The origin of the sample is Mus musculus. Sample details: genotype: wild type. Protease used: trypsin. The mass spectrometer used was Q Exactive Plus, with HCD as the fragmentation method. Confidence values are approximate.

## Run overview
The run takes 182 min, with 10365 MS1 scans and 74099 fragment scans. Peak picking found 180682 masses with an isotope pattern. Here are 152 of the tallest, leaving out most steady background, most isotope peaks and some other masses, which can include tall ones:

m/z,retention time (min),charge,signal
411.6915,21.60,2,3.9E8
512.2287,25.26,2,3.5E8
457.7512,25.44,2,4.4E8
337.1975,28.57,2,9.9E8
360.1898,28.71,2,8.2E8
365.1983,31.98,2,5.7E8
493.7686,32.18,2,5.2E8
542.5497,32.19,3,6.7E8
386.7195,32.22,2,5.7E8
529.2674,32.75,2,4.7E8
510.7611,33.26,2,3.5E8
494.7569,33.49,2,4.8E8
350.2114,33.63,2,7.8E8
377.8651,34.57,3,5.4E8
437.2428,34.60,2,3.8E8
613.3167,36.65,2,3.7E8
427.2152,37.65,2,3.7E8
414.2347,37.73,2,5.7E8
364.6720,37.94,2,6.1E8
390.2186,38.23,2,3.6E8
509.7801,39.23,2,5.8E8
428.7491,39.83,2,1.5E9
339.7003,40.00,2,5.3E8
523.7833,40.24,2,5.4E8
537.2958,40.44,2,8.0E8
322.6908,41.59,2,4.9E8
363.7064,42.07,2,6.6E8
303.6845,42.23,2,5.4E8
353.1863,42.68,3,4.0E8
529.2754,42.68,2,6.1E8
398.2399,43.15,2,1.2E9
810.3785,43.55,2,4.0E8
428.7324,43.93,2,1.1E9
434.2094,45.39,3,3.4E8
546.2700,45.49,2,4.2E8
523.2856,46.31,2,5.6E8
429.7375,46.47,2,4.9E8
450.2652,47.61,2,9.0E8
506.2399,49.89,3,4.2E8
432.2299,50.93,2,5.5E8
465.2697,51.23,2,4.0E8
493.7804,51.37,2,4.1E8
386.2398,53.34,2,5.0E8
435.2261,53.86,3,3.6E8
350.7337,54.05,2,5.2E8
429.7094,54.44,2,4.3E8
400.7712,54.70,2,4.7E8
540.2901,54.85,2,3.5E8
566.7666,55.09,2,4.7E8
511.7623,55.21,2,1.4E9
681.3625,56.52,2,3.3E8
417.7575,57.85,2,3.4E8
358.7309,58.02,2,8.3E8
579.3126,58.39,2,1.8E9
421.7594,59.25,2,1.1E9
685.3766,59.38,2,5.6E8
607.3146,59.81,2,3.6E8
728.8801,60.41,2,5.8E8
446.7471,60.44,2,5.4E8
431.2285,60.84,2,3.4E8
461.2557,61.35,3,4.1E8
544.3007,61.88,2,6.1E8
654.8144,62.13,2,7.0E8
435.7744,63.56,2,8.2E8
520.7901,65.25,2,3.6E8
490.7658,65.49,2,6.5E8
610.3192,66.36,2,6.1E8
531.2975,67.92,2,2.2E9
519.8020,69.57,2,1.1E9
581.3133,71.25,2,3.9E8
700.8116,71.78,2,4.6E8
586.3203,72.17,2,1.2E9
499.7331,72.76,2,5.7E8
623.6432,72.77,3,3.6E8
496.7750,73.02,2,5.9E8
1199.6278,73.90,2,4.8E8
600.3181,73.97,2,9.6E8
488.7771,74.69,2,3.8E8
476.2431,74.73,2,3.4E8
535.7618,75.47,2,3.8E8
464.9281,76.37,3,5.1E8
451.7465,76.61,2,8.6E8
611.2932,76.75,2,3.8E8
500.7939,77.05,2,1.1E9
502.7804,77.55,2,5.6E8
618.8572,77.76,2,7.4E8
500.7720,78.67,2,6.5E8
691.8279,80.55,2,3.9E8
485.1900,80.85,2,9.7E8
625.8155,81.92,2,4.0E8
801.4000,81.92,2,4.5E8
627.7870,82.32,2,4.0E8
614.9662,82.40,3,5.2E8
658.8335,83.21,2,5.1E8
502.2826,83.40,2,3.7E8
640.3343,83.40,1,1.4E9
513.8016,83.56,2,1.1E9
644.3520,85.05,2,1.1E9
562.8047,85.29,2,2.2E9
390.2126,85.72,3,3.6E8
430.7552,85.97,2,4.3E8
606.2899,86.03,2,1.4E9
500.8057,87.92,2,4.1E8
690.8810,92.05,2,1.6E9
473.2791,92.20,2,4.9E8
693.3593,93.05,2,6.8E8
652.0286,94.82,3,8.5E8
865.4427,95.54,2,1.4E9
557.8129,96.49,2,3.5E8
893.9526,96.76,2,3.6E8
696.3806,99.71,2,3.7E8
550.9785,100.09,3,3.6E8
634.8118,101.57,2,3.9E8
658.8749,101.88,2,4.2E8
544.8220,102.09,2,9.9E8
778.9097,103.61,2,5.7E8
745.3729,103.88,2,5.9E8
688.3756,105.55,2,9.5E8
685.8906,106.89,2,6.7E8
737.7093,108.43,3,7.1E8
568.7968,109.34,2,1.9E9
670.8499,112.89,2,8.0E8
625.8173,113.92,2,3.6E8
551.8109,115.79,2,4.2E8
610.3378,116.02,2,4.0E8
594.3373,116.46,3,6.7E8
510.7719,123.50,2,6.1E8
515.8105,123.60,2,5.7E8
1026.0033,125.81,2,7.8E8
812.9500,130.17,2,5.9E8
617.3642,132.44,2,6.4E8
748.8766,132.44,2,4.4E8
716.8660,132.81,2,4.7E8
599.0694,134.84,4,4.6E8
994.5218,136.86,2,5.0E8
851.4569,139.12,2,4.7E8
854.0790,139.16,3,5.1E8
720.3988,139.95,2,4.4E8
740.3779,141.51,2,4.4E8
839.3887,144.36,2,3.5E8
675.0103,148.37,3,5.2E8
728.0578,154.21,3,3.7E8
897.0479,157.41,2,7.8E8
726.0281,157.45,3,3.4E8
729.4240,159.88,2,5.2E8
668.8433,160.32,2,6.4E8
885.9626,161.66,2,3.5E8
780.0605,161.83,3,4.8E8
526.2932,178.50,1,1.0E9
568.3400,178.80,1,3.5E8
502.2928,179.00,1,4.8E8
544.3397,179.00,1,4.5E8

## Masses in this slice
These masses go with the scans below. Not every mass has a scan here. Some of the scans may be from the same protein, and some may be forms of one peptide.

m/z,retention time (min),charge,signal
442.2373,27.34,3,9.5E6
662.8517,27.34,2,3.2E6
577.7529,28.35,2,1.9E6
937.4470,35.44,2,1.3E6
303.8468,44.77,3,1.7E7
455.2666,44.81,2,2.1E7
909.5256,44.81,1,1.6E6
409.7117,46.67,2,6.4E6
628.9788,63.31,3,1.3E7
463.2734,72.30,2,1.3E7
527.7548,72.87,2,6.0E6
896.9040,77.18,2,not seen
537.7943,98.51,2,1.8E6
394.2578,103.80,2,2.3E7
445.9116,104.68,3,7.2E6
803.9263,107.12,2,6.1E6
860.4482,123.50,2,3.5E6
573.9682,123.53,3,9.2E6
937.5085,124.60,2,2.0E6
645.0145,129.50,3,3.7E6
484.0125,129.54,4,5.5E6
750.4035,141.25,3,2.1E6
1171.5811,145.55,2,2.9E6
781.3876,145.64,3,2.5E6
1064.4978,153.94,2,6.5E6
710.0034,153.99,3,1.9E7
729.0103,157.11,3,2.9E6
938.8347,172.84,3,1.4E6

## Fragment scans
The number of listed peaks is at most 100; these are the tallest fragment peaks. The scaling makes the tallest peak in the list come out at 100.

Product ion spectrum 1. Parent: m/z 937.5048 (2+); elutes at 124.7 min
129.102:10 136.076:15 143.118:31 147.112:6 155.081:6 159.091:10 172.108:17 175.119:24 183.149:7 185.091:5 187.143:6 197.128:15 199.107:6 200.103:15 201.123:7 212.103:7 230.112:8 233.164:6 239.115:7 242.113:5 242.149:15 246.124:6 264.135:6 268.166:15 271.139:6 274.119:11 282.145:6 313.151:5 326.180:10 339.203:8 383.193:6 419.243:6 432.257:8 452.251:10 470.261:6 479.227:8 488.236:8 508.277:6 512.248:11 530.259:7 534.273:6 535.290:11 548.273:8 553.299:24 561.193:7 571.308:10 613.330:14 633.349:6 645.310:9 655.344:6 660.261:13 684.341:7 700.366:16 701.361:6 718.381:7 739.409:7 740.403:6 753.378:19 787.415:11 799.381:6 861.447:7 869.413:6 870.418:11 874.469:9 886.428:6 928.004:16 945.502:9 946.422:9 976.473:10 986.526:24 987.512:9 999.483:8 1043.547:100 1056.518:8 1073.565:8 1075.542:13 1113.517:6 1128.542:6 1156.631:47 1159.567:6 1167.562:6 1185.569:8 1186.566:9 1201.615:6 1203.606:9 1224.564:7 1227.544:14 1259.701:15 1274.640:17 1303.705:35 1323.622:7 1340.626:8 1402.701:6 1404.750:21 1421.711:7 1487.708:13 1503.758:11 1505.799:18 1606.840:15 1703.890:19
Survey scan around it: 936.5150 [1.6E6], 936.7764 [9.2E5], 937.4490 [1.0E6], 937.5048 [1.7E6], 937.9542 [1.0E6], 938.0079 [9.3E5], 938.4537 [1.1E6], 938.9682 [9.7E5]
Possible identities:
1. (cam)-LPTTTFIGGPENTLSLR 0.65
What each peak is: 1043.55 y10, 1156.63 y11, 1303.71 y12, 143.12 a1, 175.12 y1, 986.53 y9, 553.30 b5-H2O, 1404.75 y13, 1703.89 y16, 1505.80 y14, 700.37 b6-H2O, 268.17 b2, 1606.84 y15, 571.31 b5, 452.25 b4-H2O, 945.50 b9, 548.27 internal PTTTF, 212.10 internal GGP, 718.38 b6, 470.26 b4

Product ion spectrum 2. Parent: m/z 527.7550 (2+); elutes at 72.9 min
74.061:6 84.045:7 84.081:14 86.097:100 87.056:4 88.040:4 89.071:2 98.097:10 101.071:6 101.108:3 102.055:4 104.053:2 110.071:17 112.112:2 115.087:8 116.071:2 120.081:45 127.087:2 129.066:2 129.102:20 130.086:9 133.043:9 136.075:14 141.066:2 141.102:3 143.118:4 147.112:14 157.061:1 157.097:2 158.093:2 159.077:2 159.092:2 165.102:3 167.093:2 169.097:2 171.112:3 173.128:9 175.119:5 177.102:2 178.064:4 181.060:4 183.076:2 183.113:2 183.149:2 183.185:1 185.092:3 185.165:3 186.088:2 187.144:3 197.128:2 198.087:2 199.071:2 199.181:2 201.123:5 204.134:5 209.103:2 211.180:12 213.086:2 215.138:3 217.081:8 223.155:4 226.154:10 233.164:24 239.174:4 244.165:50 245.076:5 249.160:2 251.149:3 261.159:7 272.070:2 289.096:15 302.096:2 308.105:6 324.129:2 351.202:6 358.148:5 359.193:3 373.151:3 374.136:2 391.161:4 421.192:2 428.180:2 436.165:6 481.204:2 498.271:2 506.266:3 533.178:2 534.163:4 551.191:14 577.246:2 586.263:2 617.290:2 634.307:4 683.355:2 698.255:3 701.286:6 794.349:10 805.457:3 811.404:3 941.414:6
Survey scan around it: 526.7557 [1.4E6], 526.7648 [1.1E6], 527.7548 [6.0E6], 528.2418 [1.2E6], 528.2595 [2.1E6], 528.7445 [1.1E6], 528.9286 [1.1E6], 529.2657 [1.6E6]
Possible identities:
1. IFC(cam)QFDPK 0.99
What each peak is: 86.10 imm L/I, 244.17 y2, 120.08 imm F, 233.16 a2, 129.10 y1-H2O, 289.10 internal C(cam)Q, 84.08 imm K-NH3, 551.19 internal C(cam)QFD, 147.11 y1, 794.35 y6, 226.15 y2-H2O, 130.09 y1-NH3, 133.04 imm C(cam), 261.16 b2, 84.05 imm Q-NH3, 436.17 internal FC(cam)Q, 101.07 imm Q, 941.41 y7, 308.11 internal FC(cam), 391.16 internal QFD, 88.04 imm D, 634.31 y5, 506.27 y4, 359.19 y3, 185.09 internal DP-CO, 101.11 imm K, 213.09 internal DP, 421.19 b3, 617.29 y5-NH3

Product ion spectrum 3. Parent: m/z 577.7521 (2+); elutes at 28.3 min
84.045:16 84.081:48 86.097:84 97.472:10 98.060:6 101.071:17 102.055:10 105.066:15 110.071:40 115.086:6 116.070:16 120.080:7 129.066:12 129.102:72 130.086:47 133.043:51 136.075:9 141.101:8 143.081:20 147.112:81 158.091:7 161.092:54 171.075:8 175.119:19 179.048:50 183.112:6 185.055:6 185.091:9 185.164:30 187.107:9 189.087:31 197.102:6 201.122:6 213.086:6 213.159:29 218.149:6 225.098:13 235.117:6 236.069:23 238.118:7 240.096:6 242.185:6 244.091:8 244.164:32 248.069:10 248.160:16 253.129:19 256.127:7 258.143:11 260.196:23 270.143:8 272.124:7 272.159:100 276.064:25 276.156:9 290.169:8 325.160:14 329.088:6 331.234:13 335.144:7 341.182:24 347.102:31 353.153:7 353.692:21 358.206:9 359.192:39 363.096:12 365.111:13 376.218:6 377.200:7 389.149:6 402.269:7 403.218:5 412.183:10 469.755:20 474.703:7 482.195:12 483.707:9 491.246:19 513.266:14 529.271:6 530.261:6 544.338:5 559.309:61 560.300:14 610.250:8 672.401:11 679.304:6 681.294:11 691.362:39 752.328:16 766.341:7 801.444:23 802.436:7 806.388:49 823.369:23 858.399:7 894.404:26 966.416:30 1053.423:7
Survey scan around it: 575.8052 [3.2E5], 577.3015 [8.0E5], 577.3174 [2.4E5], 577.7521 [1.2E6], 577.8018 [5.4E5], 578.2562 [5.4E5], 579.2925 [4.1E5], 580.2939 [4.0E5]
Possible identities:
1. TSC(cam)DLSDQTK 0.99
What each peak is: 86.10 imm L/I, 147.11 y1, 129.10 y1-H2O, 161.09 a2, 133.04 imm C(cam), 806.39 y7, 84.08 imm K-NH3, 130.09 y1-NH3, 359.19 y3-NH3, 691.36 y6, 189.09 b2, 966.42 y8, 491.25 y4, 101.07 imm Q, 84.05 imm Q-NH3, 248.16 y2, 363.10 internal SC(cam)D, 358.21 y3-H2O, 171.08 b2-H2O, 474.70 y8-H2O++, 376.22 y3, 389.15 internal C(cam)DL

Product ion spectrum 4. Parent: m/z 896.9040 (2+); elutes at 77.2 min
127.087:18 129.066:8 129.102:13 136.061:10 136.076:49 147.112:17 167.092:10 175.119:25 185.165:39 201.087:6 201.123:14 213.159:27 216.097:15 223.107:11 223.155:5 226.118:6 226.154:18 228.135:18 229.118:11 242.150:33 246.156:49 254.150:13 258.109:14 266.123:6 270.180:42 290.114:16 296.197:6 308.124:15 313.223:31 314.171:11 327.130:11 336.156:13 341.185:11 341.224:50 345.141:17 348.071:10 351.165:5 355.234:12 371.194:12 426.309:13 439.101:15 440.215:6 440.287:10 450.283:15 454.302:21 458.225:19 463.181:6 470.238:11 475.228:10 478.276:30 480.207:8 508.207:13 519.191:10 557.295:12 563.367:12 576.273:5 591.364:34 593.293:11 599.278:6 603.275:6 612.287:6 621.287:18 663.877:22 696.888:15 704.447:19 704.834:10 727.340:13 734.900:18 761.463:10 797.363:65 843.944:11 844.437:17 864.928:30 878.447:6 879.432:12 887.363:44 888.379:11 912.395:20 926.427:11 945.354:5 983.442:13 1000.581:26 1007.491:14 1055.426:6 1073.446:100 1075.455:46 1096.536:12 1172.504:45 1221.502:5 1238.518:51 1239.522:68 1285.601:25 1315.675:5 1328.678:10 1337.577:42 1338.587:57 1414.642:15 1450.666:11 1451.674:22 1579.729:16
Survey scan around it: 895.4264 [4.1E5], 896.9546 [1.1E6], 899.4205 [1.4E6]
Possible identities:
1. YSGAELVWC(cam)QEEH(cam)K 0.65
2. YSGAELVWC(cam)QEE(cam)HK 0.10
The doubt is over which residue is modified.
What each peak is (best match): 1073.45 y7, 136.08 imm Y, 1172.50 y8, 887.36 y6, 1285.60 y9, 621.29 b6, 345.14 internal SGAE, 147.11 y1, 290.11 b3-H2O, 216.10 internal SGA, 308.12 b3, 1414.64 y10, 258.11 internal GAE, 129.10 y1-H2O, 508.21 b5, 727.34 y5, 371.19 internal GAEL, 593.29 a6, 470.24 y3, 888.38 precursor-NH3++, 223.11 a2, 314.17 internal AEL, 480.21 a5, 603.28 b6-H2O, 599.28 y4, 1055.43 y7-H2O

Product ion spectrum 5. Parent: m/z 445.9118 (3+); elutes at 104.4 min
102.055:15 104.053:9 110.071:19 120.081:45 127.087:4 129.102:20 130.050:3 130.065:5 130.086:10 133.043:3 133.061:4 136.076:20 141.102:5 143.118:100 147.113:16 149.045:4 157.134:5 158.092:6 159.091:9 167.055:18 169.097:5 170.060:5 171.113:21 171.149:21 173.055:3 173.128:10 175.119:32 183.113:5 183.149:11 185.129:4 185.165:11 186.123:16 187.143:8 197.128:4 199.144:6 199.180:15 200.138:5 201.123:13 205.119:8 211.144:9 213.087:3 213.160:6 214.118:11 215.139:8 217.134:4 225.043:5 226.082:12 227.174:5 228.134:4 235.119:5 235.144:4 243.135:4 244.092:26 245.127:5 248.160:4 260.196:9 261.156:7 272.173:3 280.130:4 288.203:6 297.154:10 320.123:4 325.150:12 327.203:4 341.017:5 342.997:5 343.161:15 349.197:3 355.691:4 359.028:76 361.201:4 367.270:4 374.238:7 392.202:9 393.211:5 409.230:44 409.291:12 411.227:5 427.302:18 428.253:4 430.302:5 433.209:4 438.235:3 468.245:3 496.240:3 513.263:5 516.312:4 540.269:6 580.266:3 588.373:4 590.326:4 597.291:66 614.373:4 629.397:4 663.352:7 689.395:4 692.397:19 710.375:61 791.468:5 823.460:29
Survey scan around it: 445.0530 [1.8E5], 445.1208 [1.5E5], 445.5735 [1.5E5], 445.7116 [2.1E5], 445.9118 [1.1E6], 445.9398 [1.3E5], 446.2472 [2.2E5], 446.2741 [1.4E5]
Possible identities:
1. GIENVILGMPHR 0.99
What each peak is: 143.12 a2, 597.29 y5, 710.38 y6, 409.23 y3, 175.12 y1, 823.46 y7, 171.11 b2, 110.07 imm H, 102.06 imm E, 343.16 internal ENV, 325.15 internal ENV-H2O, 392.20 y3-NH3, 104.05 imm M, 205.12 y3++, 540.27 y4, 158.09 y1-NH3, 513.26 b5, 355.69 y6++, 327.20 internal NVI, 580.27 y5-NH3, 496.24 b5-NH3

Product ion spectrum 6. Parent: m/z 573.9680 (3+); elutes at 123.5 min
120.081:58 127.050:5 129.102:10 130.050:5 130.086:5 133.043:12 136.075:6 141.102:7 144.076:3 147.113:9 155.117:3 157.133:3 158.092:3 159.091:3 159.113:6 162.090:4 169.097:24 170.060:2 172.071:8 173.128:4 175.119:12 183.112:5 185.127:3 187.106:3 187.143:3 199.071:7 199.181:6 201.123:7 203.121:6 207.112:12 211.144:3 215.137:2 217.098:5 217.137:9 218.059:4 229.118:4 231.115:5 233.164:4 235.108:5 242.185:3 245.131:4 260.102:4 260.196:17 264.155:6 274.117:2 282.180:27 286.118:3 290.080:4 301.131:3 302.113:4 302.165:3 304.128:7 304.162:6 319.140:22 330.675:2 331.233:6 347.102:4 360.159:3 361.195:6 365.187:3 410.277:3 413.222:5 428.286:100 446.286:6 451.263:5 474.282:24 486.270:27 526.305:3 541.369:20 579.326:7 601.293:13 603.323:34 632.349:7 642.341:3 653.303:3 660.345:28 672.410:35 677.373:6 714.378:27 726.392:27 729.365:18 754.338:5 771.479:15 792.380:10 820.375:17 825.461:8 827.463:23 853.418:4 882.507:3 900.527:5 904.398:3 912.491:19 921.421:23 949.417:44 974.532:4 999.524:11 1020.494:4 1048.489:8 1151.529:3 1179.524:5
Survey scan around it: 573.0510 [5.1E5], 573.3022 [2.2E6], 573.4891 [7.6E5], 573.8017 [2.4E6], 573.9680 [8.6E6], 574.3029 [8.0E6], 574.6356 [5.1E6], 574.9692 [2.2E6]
Possible identities:
1. RFGLEGC(cam)EVMIPALK 0.99
What each peak is: 428.29 y4, 120.08 imm F, 949.42 b8, 672.41 y6, 603.32 b5, 660.35 b6, 282.18 internal IPA, 169.10 internal PA, 474.28 b4, 921.42 a8, 541.37 y5, 820.38 b7, 260.20 y2, 771.48 y7, 133.04 imm C(cam), 792.38 a7, 129.10 y1-H2O, 147.11 y1, 217.14 internal MI-CO, 1048.49 b9, 632.35 a6, 141.10 internal PA-CO, 201.12 internal EV-CO, 446.29 a4, 361.20 b3, 331.23 y3, 203.12 internal VM-CO, 231.12 internal VM, 900.53 y8, 130.09 y1-NH3, 413.22 internal MIPA, 1179.52 b10, 218.06 internal GC(cam), 290.08 internal C(cam)E, 347.10 internal EGC(cam), 1020.49 a9, 245.13 internal MI, 229.12 internal EV, 642.34 b6-H2O, 302.17 b5++, 410.28 y4-H2O, 360.16 internal EVM, 185.13 internal AL, 242.19 y2-H2O, 211.14 internal IP, 144.08 b2-NH3++, 882.51 y8-H2O, 157.13 internal AL-CO, 1151.53 a10, 330.68 b6++

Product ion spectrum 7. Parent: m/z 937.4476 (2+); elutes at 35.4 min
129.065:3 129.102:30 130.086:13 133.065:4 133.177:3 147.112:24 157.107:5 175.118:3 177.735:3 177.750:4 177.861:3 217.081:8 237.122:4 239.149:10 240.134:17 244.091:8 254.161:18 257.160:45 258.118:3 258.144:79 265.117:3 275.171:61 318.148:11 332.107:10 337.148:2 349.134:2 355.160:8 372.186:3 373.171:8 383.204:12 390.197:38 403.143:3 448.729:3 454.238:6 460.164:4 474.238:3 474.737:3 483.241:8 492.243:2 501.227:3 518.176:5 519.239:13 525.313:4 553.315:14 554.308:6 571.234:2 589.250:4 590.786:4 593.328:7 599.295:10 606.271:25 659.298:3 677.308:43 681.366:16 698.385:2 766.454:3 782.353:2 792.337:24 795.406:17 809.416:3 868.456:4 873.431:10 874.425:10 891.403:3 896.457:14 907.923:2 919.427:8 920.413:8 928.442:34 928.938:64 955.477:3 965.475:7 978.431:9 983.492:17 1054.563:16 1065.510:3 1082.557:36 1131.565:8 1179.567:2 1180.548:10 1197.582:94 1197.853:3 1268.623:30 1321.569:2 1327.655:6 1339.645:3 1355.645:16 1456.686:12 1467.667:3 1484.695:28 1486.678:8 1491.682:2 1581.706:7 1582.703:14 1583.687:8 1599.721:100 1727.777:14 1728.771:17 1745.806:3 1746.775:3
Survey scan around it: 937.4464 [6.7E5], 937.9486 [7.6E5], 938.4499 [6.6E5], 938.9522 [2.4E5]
Possible identities:
1. RPEAVQNTSVDASEDQK 0.99
What each peak is: 1599.72 b15, 1197.58 b11, 258.14 y2-NH3, 928.94 precursor-NH3++, 275.17 y2, 257.16 y2-H2O, 677.31 y6, 390.20 y3, 1082.56 b10, 928.44 precursor-H2O++, 129.10 y1-H2O, 1268.62 b12, 1484.70 b14, 606.27 y5, 792.34 y7, 147.11 y1, 254.16 b2, 983.49 b9, 795.41 b7, 1728.77 b16 isotope, 1355.65 b13, 681.37 b6, 1054.56 a10, 896.46 b8, 1727.78 b16, 1582.70 b15-NH3, 130.09 y1-NH3, 519.24 y4, 383.20 b3, 332.11 internal SED, 1180.55 b11-NH3, 599.30 b11++, 978.43 y9, 483.24 b9-H2O++, 217.08 internal SE, 244.09 internal DQ, 373.17 y3-NH3, 965.48 b9-H2O, 1581.71 b15-H2O, 454.24 b4, 1327.66 a13, 868.46 a8, 460.16 internal SEDQ, 589.25 y5-NH3, 590.79 b11-NH3++, 403.14 internal DASE, 891.40 y8, 501.23 y4-H2O, 372.19 y3-H2O, 1467.67 b14-NH3, 659.30 y6-H2O, 448.73 b8++, 1179.57 b11-H2O, 1491.68 y14, 492.24 b9++

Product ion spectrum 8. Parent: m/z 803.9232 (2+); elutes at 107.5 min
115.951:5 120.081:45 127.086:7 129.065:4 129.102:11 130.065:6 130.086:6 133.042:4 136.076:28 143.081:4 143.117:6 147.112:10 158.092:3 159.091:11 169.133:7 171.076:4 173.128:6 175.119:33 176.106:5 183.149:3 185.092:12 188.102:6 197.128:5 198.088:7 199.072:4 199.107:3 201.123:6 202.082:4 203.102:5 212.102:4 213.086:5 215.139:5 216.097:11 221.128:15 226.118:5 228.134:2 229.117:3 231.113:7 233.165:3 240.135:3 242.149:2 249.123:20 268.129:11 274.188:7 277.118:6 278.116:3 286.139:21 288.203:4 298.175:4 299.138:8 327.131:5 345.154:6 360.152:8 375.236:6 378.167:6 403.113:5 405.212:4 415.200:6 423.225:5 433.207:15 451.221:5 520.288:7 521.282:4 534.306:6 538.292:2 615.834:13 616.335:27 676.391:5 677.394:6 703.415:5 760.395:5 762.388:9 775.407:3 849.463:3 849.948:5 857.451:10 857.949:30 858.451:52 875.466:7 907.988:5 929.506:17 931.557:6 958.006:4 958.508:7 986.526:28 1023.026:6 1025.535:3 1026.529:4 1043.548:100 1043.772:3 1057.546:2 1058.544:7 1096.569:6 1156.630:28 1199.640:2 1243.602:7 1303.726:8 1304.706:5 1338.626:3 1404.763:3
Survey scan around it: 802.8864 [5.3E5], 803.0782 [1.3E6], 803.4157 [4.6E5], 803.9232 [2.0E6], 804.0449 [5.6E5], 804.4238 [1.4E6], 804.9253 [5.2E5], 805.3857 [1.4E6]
Possible identities:
1. TTTFIGGPENTLSLR 0.99
What each peak is: 1043.55 y10, 120.08 imm F, 175.12 y1, 1156.63 y11, 986.53 y9, 286.14 b3-H2O, 929.51 y8, 433.21 b4-H2O, 185.09 b2-H2O, 375.24 y3, 703.42 y6, 451.22 b4, 203.10 b2, 423.23 a4, 1026.53 y10-NH3, 288.20 y2, 212.10 internal GGP, 1404.76 y13, 775.41 b8, 1025.54 y10-H2O, 158.09 y1-NH3, 228.13 internal IGG

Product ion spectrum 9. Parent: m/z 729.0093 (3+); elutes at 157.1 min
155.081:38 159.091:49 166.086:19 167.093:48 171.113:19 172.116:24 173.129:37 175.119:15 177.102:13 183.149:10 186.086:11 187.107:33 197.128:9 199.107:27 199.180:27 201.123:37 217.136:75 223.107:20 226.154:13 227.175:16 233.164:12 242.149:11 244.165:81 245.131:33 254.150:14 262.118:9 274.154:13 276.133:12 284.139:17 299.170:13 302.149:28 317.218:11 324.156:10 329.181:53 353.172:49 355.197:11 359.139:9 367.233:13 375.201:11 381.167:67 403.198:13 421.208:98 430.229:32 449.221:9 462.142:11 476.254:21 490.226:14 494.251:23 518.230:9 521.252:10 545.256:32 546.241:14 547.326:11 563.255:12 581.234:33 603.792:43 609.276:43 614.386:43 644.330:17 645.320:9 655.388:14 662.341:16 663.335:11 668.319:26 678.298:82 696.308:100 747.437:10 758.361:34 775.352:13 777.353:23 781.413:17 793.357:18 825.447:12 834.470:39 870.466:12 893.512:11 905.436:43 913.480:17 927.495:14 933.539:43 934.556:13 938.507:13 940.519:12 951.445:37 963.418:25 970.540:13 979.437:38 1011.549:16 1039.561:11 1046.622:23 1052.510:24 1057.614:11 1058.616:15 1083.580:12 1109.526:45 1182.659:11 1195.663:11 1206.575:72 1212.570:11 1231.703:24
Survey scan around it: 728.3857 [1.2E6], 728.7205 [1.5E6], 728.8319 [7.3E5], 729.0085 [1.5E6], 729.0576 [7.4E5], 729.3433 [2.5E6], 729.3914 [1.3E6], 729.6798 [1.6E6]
Possible identities:
1. H(cam)WLDSPWPGFFNVDGEPK 0.50
2. (cam)-HWLDSPWPGFFNVDGEPK 0.20
The doubt is over which residue is modified.
What each peak is (best match): 696.31 b5, 678.30 b5-H2O, 244.17 y2, 1206.58 y11, 381.17 b2, 353.17 a2, 159.09 imm W, 167.09 a1, 1109.53 y10, 905.44 y8, 603.79 y11++, 609.28 b4, 979.44 b7, 155.08 internal PG, 951.45 a7, 758.36 y7, 187.11 y3++, 545.26 y5, 430.23 y4, 302.15 internal PGF, 668.32 a5, 1052.51 y9, 494.25 b3, 793.36 b6, 644.33 y6, 284.14 internal PW, 490.23 b7++, 226.15 y2-H2O, 775.35 b6-H2O, 355.20 y3-H2O, 262.12 internal FN, 449.22 internal PGFF

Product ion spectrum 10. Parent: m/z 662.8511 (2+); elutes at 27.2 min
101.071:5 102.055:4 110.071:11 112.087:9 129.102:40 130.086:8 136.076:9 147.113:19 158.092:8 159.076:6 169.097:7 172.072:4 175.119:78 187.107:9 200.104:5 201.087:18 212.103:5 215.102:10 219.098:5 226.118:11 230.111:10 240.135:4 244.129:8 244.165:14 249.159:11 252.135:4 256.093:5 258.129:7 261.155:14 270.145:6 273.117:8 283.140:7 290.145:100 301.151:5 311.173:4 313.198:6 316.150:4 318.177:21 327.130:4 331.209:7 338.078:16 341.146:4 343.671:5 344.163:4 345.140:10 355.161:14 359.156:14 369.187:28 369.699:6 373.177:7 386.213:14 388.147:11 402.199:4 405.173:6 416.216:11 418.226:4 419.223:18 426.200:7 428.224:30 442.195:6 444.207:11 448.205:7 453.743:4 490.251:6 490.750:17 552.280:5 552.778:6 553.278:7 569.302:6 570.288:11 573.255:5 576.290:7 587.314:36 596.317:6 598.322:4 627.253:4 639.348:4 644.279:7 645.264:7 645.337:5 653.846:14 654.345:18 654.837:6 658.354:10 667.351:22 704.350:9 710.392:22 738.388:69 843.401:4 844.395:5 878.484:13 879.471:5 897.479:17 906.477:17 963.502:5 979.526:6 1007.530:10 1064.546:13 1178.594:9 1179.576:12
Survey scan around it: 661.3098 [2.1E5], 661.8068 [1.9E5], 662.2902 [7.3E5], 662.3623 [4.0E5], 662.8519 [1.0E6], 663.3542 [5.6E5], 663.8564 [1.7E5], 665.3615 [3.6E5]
Possible identities:
1. VGRDPAAAPATGNK 0.99
What each peak is: 738.39 b8, 129.10 a2, 587.31 y6, 428.22 b4, 369.19 internal RDP, 710.39 a8, 667.35 b7, 318.18 y3, 147.11 y1, 654.35 precursor-H2O++ isotope, 419.22 y4, 897.48 y10, 906.48 b10, 261.16 y2, 355.16 internal DPAA, 653.85 precursor-H2O++, 1064.55 b12, 878.48 a10, 570.29 y6-NH3, 658.35 y7, 1007.53 b11, 112.09 imm R-NH3, 1178.59 b13, 130.09 y1-NH3, 273.12 internal TGN, 244.13 y2-NH3, 576.29 y12-NH3++, 596.32 b6, 979.53 a11, 270.15 internal PAT, 369.70 b8++, 313.20 b3, 569.30 y6-H2O, 879.47 y10-H2O, 301.15 y3-NH3, 453.74 b10++, 240.14 internal PAA, 402.20 y4-NH3, 311.17 internal PAAA, 252.14 internal PAT-H2O, 418.23 b9++

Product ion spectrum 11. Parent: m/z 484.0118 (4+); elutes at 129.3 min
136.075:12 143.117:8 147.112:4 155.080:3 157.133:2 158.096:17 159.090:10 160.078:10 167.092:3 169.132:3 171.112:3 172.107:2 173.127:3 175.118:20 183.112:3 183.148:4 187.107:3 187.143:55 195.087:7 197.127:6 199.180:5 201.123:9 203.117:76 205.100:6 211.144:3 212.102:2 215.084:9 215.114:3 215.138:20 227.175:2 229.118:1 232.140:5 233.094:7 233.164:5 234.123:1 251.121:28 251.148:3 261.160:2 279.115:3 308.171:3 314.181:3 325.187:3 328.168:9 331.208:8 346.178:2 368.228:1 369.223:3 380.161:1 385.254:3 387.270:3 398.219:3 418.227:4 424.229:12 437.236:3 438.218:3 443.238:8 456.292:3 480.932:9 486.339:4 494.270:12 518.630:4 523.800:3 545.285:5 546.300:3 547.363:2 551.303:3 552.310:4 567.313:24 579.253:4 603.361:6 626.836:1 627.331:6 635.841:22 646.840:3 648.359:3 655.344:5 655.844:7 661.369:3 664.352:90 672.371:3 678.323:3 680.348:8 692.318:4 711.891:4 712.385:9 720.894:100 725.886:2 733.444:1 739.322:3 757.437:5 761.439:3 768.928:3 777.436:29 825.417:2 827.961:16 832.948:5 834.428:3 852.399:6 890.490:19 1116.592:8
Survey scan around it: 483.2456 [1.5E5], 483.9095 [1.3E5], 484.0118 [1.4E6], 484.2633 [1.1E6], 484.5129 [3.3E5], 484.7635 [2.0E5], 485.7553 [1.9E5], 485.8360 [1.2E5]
Possible identities:
1. FMTLLGHSRPIWYVGR 0.99
What each peak is: 720.89 y12++, 664.35 y11++, 187.14 internal TL-CO, 777.44 y13++, 251.12 a2, 567.31 y9++, 635.84 y10++, 175.12 y1, 215.14 internal TL, 890.49 y7, 827.96 y14++, 494.27 y4, 424.23 y10+++, 136.08 imm Y, 159.09 imm W, 328.17 internal MTL-H2O, 215.08 internal MT-H2O, 480.93 y12+++, 712.39 y12-NH3++, 331.21 y3, 443.24 y11+++, 680.35 y5, 143.12 internal LG-CO, 1116.59 y9-NH3, 195.09 internal GH, 655.84 y11-NH3++, 233.09 internal MT, 205.10 internal MT-CO, 197.13 internal TL-H2O, 627.33 y10-NH3++, 232.14 y2, 655.34 y11-H2O++, 199.18 internal LL-CO, 552.31 y14+++, 183.15 internal PI-CO, 711.89 y12-H2O++, 518.63 y13+++, 279.12 b2, 308.17 internal LGH, 171.11 internal LG, 314.18 y3-NH3, 768.93 y13-NH3++, 215.11 y2-NH3, 438.22 internal GHSR, 211.14 internal PI, 437.24 y7-NH3++, 523.80 y8++, 167.09 internal GH-CO, 346.18 internal MTL, 227.18 internal LL, 380.16 b3, 626.84 y10-H2O++

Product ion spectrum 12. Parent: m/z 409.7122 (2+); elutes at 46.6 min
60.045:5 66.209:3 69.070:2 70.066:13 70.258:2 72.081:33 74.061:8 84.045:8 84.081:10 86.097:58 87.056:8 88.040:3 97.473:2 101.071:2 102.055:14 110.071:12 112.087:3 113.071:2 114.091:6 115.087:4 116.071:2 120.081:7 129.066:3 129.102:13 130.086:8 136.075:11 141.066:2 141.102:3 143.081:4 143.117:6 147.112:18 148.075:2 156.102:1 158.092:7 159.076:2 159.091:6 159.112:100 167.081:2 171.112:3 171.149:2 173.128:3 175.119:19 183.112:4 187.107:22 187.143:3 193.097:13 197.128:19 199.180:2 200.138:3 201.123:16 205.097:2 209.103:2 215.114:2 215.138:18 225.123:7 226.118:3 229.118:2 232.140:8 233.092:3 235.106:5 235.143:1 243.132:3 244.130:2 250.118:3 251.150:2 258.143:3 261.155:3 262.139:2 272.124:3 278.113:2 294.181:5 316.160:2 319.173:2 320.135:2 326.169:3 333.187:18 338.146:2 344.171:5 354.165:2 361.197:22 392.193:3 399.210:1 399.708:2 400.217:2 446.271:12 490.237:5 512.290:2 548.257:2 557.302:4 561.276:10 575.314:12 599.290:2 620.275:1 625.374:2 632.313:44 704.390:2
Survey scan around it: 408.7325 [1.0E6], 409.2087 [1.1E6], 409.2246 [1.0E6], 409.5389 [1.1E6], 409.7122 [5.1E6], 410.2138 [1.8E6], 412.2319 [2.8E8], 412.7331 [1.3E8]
Possible identities:
1. SVAAEWR 0.95
What each peak is: 159.11 a2, 632.31 y5, 72.08 imm V, 187.11 b2, 361.20 y2, 175.12 y1, 102.06 imm E, 561.28 y4, 84.05 imm E-H2O, 158.09 y1-NH3, 159.09 imm W, 344.17 y2-NH3, 60.05 a1, 490.24 y3, 112.09 imm R-NH3, 258.14 b3, 272.12 internal AAE

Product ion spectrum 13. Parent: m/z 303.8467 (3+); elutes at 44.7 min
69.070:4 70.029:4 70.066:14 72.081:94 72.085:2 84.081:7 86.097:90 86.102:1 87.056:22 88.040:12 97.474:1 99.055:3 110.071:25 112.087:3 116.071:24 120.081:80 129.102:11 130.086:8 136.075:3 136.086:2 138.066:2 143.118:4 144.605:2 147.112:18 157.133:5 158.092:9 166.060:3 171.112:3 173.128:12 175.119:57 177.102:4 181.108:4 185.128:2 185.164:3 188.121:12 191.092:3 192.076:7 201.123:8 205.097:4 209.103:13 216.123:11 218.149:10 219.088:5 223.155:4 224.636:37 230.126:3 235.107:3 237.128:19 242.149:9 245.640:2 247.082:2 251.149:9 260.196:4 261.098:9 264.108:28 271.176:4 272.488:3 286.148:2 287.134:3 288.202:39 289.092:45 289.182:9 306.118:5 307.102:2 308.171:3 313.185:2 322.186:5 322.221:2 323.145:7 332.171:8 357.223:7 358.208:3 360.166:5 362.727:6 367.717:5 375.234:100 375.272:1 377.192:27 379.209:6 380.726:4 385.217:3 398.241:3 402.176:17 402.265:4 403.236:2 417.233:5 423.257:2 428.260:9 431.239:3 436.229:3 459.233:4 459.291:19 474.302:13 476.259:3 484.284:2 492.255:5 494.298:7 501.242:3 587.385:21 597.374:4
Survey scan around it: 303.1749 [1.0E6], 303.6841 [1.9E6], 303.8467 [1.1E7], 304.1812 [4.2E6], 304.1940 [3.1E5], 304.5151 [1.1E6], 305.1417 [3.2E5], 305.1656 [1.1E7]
Possible identities:
1. NAHLVSLR 0.99
What each peak is: 375.23 y3, 72.08 imm V, 86.10 imm L/I, 175.12 y1, 288.20 y2, 110.07 imm H, 87.06 a1, 587.39 y5, 474.30 y4, 209.10 internal AH, 173.13 internal SL-CO, 188.12 y3++, 251.15 internal HL, 158.09 a2, 201.12 internal SL, 357.22 y3-H2O, 323.15 b3, 362.73 y6++, 322.19 internal AHL, 306.12 b3-NH3, 271.18 y2-NH3, 223.16 internal HL-CO, 181.11 internal AH-CO, 112.09 imm R-NH3, 358.21 y3-NH3, 436.23 b4, 398.24 y7++, 144.61 y2++

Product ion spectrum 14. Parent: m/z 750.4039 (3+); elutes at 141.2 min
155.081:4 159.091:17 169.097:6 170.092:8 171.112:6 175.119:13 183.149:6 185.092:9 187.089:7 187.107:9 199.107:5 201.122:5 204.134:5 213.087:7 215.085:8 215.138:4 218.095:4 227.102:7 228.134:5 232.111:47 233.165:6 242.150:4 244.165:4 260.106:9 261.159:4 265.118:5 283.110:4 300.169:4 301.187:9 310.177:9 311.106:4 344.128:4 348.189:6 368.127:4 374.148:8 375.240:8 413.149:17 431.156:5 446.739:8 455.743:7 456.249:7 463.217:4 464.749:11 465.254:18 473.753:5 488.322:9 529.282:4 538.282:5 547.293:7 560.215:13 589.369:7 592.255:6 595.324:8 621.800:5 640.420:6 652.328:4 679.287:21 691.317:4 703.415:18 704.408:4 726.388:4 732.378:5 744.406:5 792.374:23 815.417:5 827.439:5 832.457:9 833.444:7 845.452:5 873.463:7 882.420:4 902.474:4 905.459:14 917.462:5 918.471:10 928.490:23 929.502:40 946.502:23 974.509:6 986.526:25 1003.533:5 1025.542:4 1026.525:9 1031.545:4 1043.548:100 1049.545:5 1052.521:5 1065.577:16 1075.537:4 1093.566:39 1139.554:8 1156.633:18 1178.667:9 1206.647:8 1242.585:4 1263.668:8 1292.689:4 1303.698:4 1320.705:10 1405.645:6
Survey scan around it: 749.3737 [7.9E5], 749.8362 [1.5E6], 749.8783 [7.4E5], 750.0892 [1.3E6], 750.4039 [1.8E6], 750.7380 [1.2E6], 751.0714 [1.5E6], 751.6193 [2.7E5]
Compared with scan 8, this peptide measures about 642.36 Da heavier. Recurring here: scan 8's y1, y3, y6, y8, y9, y10 and y11. Shifted by that mass: that scan's b2 to 845.45 (b7 here), b4 to 1093.57 (b9 here).
Possible identities:
1. EFRLPTTTFIGGPENTLSLR 0.99
What each peak is: 1043.55 y10, 929.50 y8, 1093.57 b9, 986.53 y9, 946.50 b8, 928.49 b8-H2O, 703.42 y6, 465.25 y8++, 1156.63 y11, 1065.58 a9, 175.12 y1, 464.75 b8-H2O++, 1320.71 b12, 832.46 y7, 1026.53 y10-NH3, 488.32 y4, 1263.67 b11, 595.32 b10-NH3++, 1206.65 b10, 375.24 y3, 456.25 y8-H2O++, 589.37 y5, 547.29 b9++, 227.10 internal PE, 171.11 internal IG, 233.17 internal FI-CO, 845.45 b7, 228.13 internal IGG, 201.12 internal LS, 744.41 b6, 473.75 b8++, 815.42 y7-NH3, 199.11 internal PT, 538.28 b9-H2O++, 827.44 b7-H2O, 652.33 b12-NH3++, 1303.70 y12, 529.28 b4-NH3, 261.16 internal FI, 726.39 b6-H2O, 1025.54 y10-H2O, 215.14 internal TL, 155.08 internal GP

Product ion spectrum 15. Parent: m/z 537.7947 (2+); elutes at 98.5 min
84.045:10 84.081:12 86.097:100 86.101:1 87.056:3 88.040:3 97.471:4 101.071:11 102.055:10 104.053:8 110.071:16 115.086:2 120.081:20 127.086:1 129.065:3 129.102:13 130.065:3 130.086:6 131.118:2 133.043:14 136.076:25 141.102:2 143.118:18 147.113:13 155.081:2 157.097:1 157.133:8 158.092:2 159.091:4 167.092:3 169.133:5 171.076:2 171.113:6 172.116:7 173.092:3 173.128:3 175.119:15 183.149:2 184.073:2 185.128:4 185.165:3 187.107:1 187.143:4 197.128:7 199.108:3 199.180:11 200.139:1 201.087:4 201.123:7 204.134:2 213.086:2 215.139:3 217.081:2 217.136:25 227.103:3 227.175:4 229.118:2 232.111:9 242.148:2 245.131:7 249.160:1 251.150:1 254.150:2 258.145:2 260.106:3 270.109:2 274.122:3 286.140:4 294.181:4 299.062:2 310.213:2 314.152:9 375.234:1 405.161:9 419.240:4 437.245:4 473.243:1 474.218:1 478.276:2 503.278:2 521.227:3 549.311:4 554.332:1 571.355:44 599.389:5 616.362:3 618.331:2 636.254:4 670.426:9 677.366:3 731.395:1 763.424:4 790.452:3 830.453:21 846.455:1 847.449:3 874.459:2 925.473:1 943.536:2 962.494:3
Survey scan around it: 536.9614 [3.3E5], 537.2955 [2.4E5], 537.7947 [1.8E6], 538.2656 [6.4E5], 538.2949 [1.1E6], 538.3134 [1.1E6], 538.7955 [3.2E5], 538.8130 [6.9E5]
Possible identities:
1. MLC(cam)VPVISR 0.99
What each peak is: 86.10 imm L/I, 571.36 y5, 217.14 a2, 830.45 y7, 175.12 y1, 133.04 imm C(cam), 405.16 b3, 670.43 y6, 104.05 imm M, 245.13 b2, 943.54 y8, 310.21 internal PVI, 158.09 y1-NH3, 554.33 y5-NH3, 375.23 y3

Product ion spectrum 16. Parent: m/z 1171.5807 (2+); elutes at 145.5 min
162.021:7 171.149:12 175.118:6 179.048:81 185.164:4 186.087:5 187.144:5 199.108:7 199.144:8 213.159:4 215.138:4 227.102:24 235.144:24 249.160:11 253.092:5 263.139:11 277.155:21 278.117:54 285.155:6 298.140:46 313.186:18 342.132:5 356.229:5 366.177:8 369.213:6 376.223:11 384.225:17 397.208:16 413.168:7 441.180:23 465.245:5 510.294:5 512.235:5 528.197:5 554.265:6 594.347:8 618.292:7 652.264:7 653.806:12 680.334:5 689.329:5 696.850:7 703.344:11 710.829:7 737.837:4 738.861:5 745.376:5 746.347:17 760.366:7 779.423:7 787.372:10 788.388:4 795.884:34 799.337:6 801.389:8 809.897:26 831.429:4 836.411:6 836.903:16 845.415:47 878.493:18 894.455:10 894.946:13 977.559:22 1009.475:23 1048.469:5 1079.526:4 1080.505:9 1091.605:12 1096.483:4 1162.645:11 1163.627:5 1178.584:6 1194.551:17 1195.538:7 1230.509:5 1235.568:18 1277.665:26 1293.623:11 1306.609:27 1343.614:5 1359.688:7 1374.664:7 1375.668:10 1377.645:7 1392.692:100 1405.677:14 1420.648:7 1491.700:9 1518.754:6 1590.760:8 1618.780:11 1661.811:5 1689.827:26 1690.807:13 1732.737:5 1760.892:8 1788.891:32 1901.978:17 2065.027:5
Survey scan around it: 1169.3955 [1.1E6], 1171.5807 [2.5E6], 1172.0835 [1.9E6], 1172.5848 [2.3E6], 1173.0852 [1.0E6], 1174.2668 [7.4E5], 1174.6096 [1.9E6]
Possible identities:
1. VVNAPIFHVNADDPEAVIYVC(cam) 0.99
What each peak is: 1392.69 b13, 179.05 y1, 278.12 y2, 845.42 b16++, 298.14 internal PEA, 1788.89 b17, 809.90 b15++, 1689.83 b16, 1277.67 b12, 227.10 internal PE, 235.14 internal YV-CO, 441.18 y3, 977.56 b9, 277.16 internal IY, 313.19 b3, 878.49 b8, 384.23 b4, 1901.98 b18, 397.21 internal PEAV, 836.90 b16-NH3++, 894.95 b17++, 1091.61 b10, 171.15 a2, 249.16 internal IY-CO, 263.14 internal YV, 1618.78 b15, 1162.65 b11, 376.22 internal VIY, 1375.67 b13-NH3, 199.14 b2, 801.39 b15-NH3++, 1760.89 a17, 413.17 internal DPEA, 696.85 b13++, 199.11 internal PE-CO, 836.41 b16-H2O++, 285.16 internal VNA, 554.27 y4, 2065.03 b19, 342.13 internal DPE, 356.23 a4, 745.38 b14++, 510.29 internal PEAVI, 186.09 internal NA, 213.16 internal VI, 185.16 internal VI-CO

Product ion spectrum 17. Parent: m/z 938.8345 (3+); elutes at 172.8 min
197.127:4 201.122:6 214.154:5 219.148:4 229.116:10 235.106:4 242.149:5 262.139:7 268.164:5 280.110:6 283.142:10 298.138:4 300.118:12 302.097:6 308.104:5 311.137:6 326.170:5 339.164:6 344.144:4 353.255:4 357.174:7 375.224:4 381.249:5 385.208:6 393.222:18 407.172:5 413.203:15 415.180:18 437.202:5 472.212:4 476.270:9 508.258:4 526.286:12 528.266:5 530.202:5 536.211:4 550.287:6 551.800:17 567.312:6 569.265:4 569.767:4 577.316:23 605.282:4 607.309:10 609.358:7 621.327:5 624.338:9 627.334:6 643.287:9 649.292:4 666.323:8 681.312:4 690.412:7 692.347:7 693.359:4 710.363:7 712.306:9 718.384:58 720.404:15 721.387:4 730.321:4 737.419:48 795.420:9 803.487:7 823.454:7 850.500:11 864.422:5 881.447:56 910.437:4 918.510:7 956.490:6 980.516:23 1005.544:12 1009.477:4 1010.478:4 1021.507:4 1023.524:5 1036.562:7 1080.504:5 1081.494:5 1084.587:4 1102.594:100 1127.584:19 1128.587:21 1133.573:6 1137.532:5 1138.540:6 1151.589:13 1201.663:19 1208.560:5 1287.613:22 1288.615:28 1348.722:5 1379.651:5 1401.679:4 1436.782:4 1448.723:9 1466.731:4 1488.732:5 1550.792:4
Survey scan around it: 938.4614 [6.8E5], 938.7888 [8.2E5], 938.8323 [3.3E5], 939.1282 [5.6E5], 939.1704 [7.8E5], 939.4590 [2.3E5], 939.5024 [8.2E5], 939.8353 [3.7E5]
Possible identities:
1. QLDPLGILDADLDSFVPSDLITTIDK 0.90
What each peak is: 1102.59 y10, 718.38 y13++, 881.45 y16-NH3++, 737.42 b7, 577.32 y5, 1201.66 y11, 415.18 internal LDAD, 551.80 y10++, 413.20 internal PSDL, 1151.59 b11, 300.12 internal PSD, 526.29 internal PSDLI, 1005.54 y9, 850.50 b8, 229.12 internal LD, 607.31 b6-NH3, 624.34 b6, 476.27 y4, 1448.72 b14-H2O, 803.49 y7, 357.17 b3, 609.36 internal PLGILD, 918.51 y8, 1036.56 b10, 262.14 y2, 339.16 b3-H2O, 201.12 internal LD-CO, 567.31 b5, 550.29 b5-NH3, 302.10 internal DAD, 627.33 internal PSDLIT, 1133.57 b11-H2O, 1348.72 y12, 326.17 internal LDP, 381.25 internal PLGI, 437.20 b4-NH3, 214.15 a2, 242.15 b2, 268.16 internal PLG, 1084.59 y10-H2O, 197.13 internal VP, 1466.73 b14, 344.14 internal DLD, 235.11 internal SF, 1550.79 y14, 375.22 y3

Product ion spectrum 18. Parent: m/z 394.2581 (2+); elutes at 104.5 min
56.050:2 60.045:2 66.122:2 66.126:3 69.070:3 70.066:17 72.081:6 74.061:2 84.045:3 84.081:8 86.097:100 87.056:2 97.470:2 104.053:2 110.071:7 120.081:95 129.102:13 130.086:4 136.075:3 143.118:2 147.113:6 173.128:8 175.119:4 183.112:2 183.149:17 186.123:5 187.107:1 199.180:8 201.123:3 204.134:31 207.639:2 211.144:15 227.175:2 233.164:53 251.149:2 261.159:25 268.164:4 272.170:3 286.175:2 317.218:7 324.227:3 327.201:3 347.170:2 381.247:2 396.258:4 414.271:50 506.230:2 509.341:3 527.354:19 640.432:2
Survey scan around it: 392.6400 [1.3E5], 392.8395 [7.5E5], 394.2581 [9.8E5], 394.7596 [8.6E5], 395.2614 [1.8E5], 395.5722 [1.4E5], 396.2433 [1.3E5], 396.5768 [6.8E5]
Possible identities:
1. FIIPGIK 0.65
2. FLIIPGK 0.15
3. FIIPIGK 0.15
What each peak is (best match): 86.10 imm L/I, 120.08 imm F, 233.16 a2, 414.27 y4, 261.16 b2, 527.35 y5, 183.15 internal IP-CO, 70.07 imm P, 211.14 internal IP, 129.10 y1-H2O, 199.18 internal II-CO, 84.08 imm K-NH3, 317.22 y3, 147.11 y1, 268.16 internal IPG, 130.09 y1-NH3, 396.26 y4-H2O, 324.23 internal IIP, 640.43 y6, 381.25 internal IIPG, 227.18 internal II, 207.64 y4++

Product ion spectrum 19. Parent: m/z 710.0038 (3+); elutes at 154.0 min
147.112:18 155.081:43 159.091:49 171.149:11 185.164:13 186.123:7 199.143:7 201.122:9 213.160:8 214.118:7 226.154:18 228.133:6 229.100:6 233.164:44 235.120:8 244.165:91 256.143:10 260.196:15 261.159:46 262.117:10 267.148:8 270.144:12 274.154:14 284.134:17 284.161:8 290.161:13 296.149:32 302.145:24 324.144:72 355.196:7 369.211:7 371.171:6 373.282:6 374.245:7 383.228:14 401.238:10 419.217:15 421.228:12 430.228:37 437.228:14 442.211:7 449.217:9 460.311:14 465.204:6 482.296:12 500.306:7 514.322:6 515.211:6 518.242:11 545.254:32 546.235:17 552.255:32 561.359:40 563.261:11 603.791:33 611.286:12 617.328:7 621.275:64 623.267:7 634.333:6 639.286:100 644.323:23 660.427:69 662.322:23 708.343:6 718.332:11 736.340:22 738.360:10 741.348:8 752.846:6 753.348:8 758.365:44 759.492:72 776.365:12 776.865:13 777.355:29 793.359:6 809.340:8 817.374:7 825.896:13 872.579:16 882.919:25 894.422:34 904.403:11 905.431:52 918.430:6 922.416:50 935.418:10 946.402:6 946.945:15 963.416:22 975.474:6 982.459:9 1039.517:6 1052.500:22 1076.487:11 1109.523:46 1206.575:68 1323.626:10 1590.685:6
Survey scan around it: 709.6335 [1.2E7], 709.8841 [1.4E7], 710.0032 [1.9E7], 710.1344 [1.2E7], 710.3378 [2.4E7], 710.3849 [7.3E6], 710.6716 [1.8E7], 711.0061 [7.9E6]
Possible identities:
1. HWLDSPWPGFFNVDGEPK 0.99
What each peak is: 639.29 b5, 244.17 y2, 324.14 b2, 1206.58 y11, 621.28 b5-H2O, 905.43 y8, 922.42 b7, 159.09 imm W, 1109.52 y10, 758.37 y7, 155.08 internal PG, 430.23 y4, 894.42 y16-NH3++, 603.79 y11++, 552.26 b4, 296.15 a2, 545.25 y5, 644.32 y6, 1052.50 y9, 736.34 b6, 147.11 y1, 226.15 y2-H2O, 419.22 b3-H2O, 437.23 b3, 563.26 internal PGFFN, 904.40 b7-H2O, 518.24 y9-NH3++, 718.33 b6-H2O, 1076.49 b9, 262.12 internal FN, 449.22 internal PGFF, 355.20 y3-H2O, 214.12 internal NV, 186.12 internal NV-CO, 708.34 a6, 371.17 y7-NH3++
Probable second peptide in the scan: LFLNEDDKPHNPMVNAGAIVVTSLIK, 4+, precursor 709.63. Ions: 260.20 y2, 261.16 b2, 373.28 y3, 374.25 b3, 460.31 y4, 561.36 y5, 617.33 b5, 660.43 y6, 759.49 y7, 872.58 y8, 975.47 b8, 1323.63 b11

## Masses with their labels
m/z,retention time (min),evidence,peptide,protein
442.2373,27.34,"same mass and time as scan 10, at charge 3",VGRDPAAAPATGNK,Ogdhl
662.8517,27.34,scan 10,VGRDPAAAPATGNK,Ogdhl
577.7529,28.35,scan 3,TSC(cam)DLSDQTK,Pde2a
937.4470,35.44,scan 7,RPEAVQNTSVDASEDQK,Pde2a
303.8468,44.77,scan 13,NAHLVSLR,Ogdhl
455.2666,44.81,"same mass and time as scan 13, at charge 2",NAHLVSLR,Ogdhl
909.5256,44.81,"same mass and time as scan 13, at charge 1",NAHLVSLR,Ogdhl
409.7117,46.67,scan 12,SVAAEWR,Ogdhl
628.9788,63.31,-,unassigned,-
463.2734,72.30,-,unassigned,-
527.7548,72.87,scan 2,IFC(cam)QFDPK,Ogdhl
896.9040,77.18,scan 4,YSGAELVWC(cam)QEEH(cam)K (uncertain),"Ogdhl, if the peptide is right"
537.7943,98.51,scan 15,MLC(cam)VPVISR,Pde2a
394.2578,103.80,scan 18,FIIPGIK (uncertain),"Apob, if the peptide is right"
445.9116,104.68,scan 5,GIENVILGMPHR,Ogdhl
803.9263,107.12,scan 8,TTTFIGGPENTLSLR,Ogdhl
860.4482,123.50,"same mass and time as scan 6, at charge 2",RFGLEGC(cam)EVMIPALK,Ogdhl
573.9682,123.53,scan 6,RFGLEGC(cam)EVMIPALK,Ogdhl
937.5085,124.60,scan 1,(cam)-LPTTTFIGGPENTLSLR (uncertain),"Ogdhl, if the peptide is right"
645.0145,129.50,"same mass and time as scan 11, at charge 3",FMTLLGHSRPIWYVGR,Ogdhl
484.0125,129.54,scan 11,FMTLLGHSRPIWYVGR,Ogdhl
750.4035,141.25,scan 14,EFRLPTTTFIGGPENTLSLR,Ogdhl
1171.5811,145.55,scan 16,VVNAPIFHVNADDPEAVIYVC(cam),Ogdhl
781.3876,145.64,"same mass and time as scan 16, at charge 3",VVNAPIFHVNADDPEAVIYVC(cam),Ogdhl
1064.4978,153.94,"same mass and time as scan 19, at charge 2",HWLDSPWPGFFNVDGEPK,Ogdhl
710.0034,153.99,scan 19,HWLDSPWPGFFNVDGEPK,Ogdhl
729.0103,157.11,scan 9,H(cam)WLDSPWPGFFNVDGEPK (uncertain),"Ogdhl, if the peptide is right"
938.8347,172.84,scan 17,QLDPLGILDADLDSFVPSDLITTIDK,Ogdhl

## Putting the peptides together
- Scans 2, 5, 6, 8, 10, 11, 12, 13, 14, 16, 17 and 19: 12 peptides of 2-oxoglutarate dehydrogenase-like, mitochondrial (Ogdhl, B2RXT3). These scans cover residues 133-158, 172-191, 264-278, 288-299, 316-323, 454-481, 570-587 and 959-993 of its 1010 residues. Scans 1, 4 and 9 may belong here too.
- Scans 3, 7 and 15: 3 peptides of cGMP-dependent 3',5'-cyclic phosphodiesterase (Pde2a, Q922S4). These scans cover residues 196-212, 325-333 and 804-813 of its 939 residues.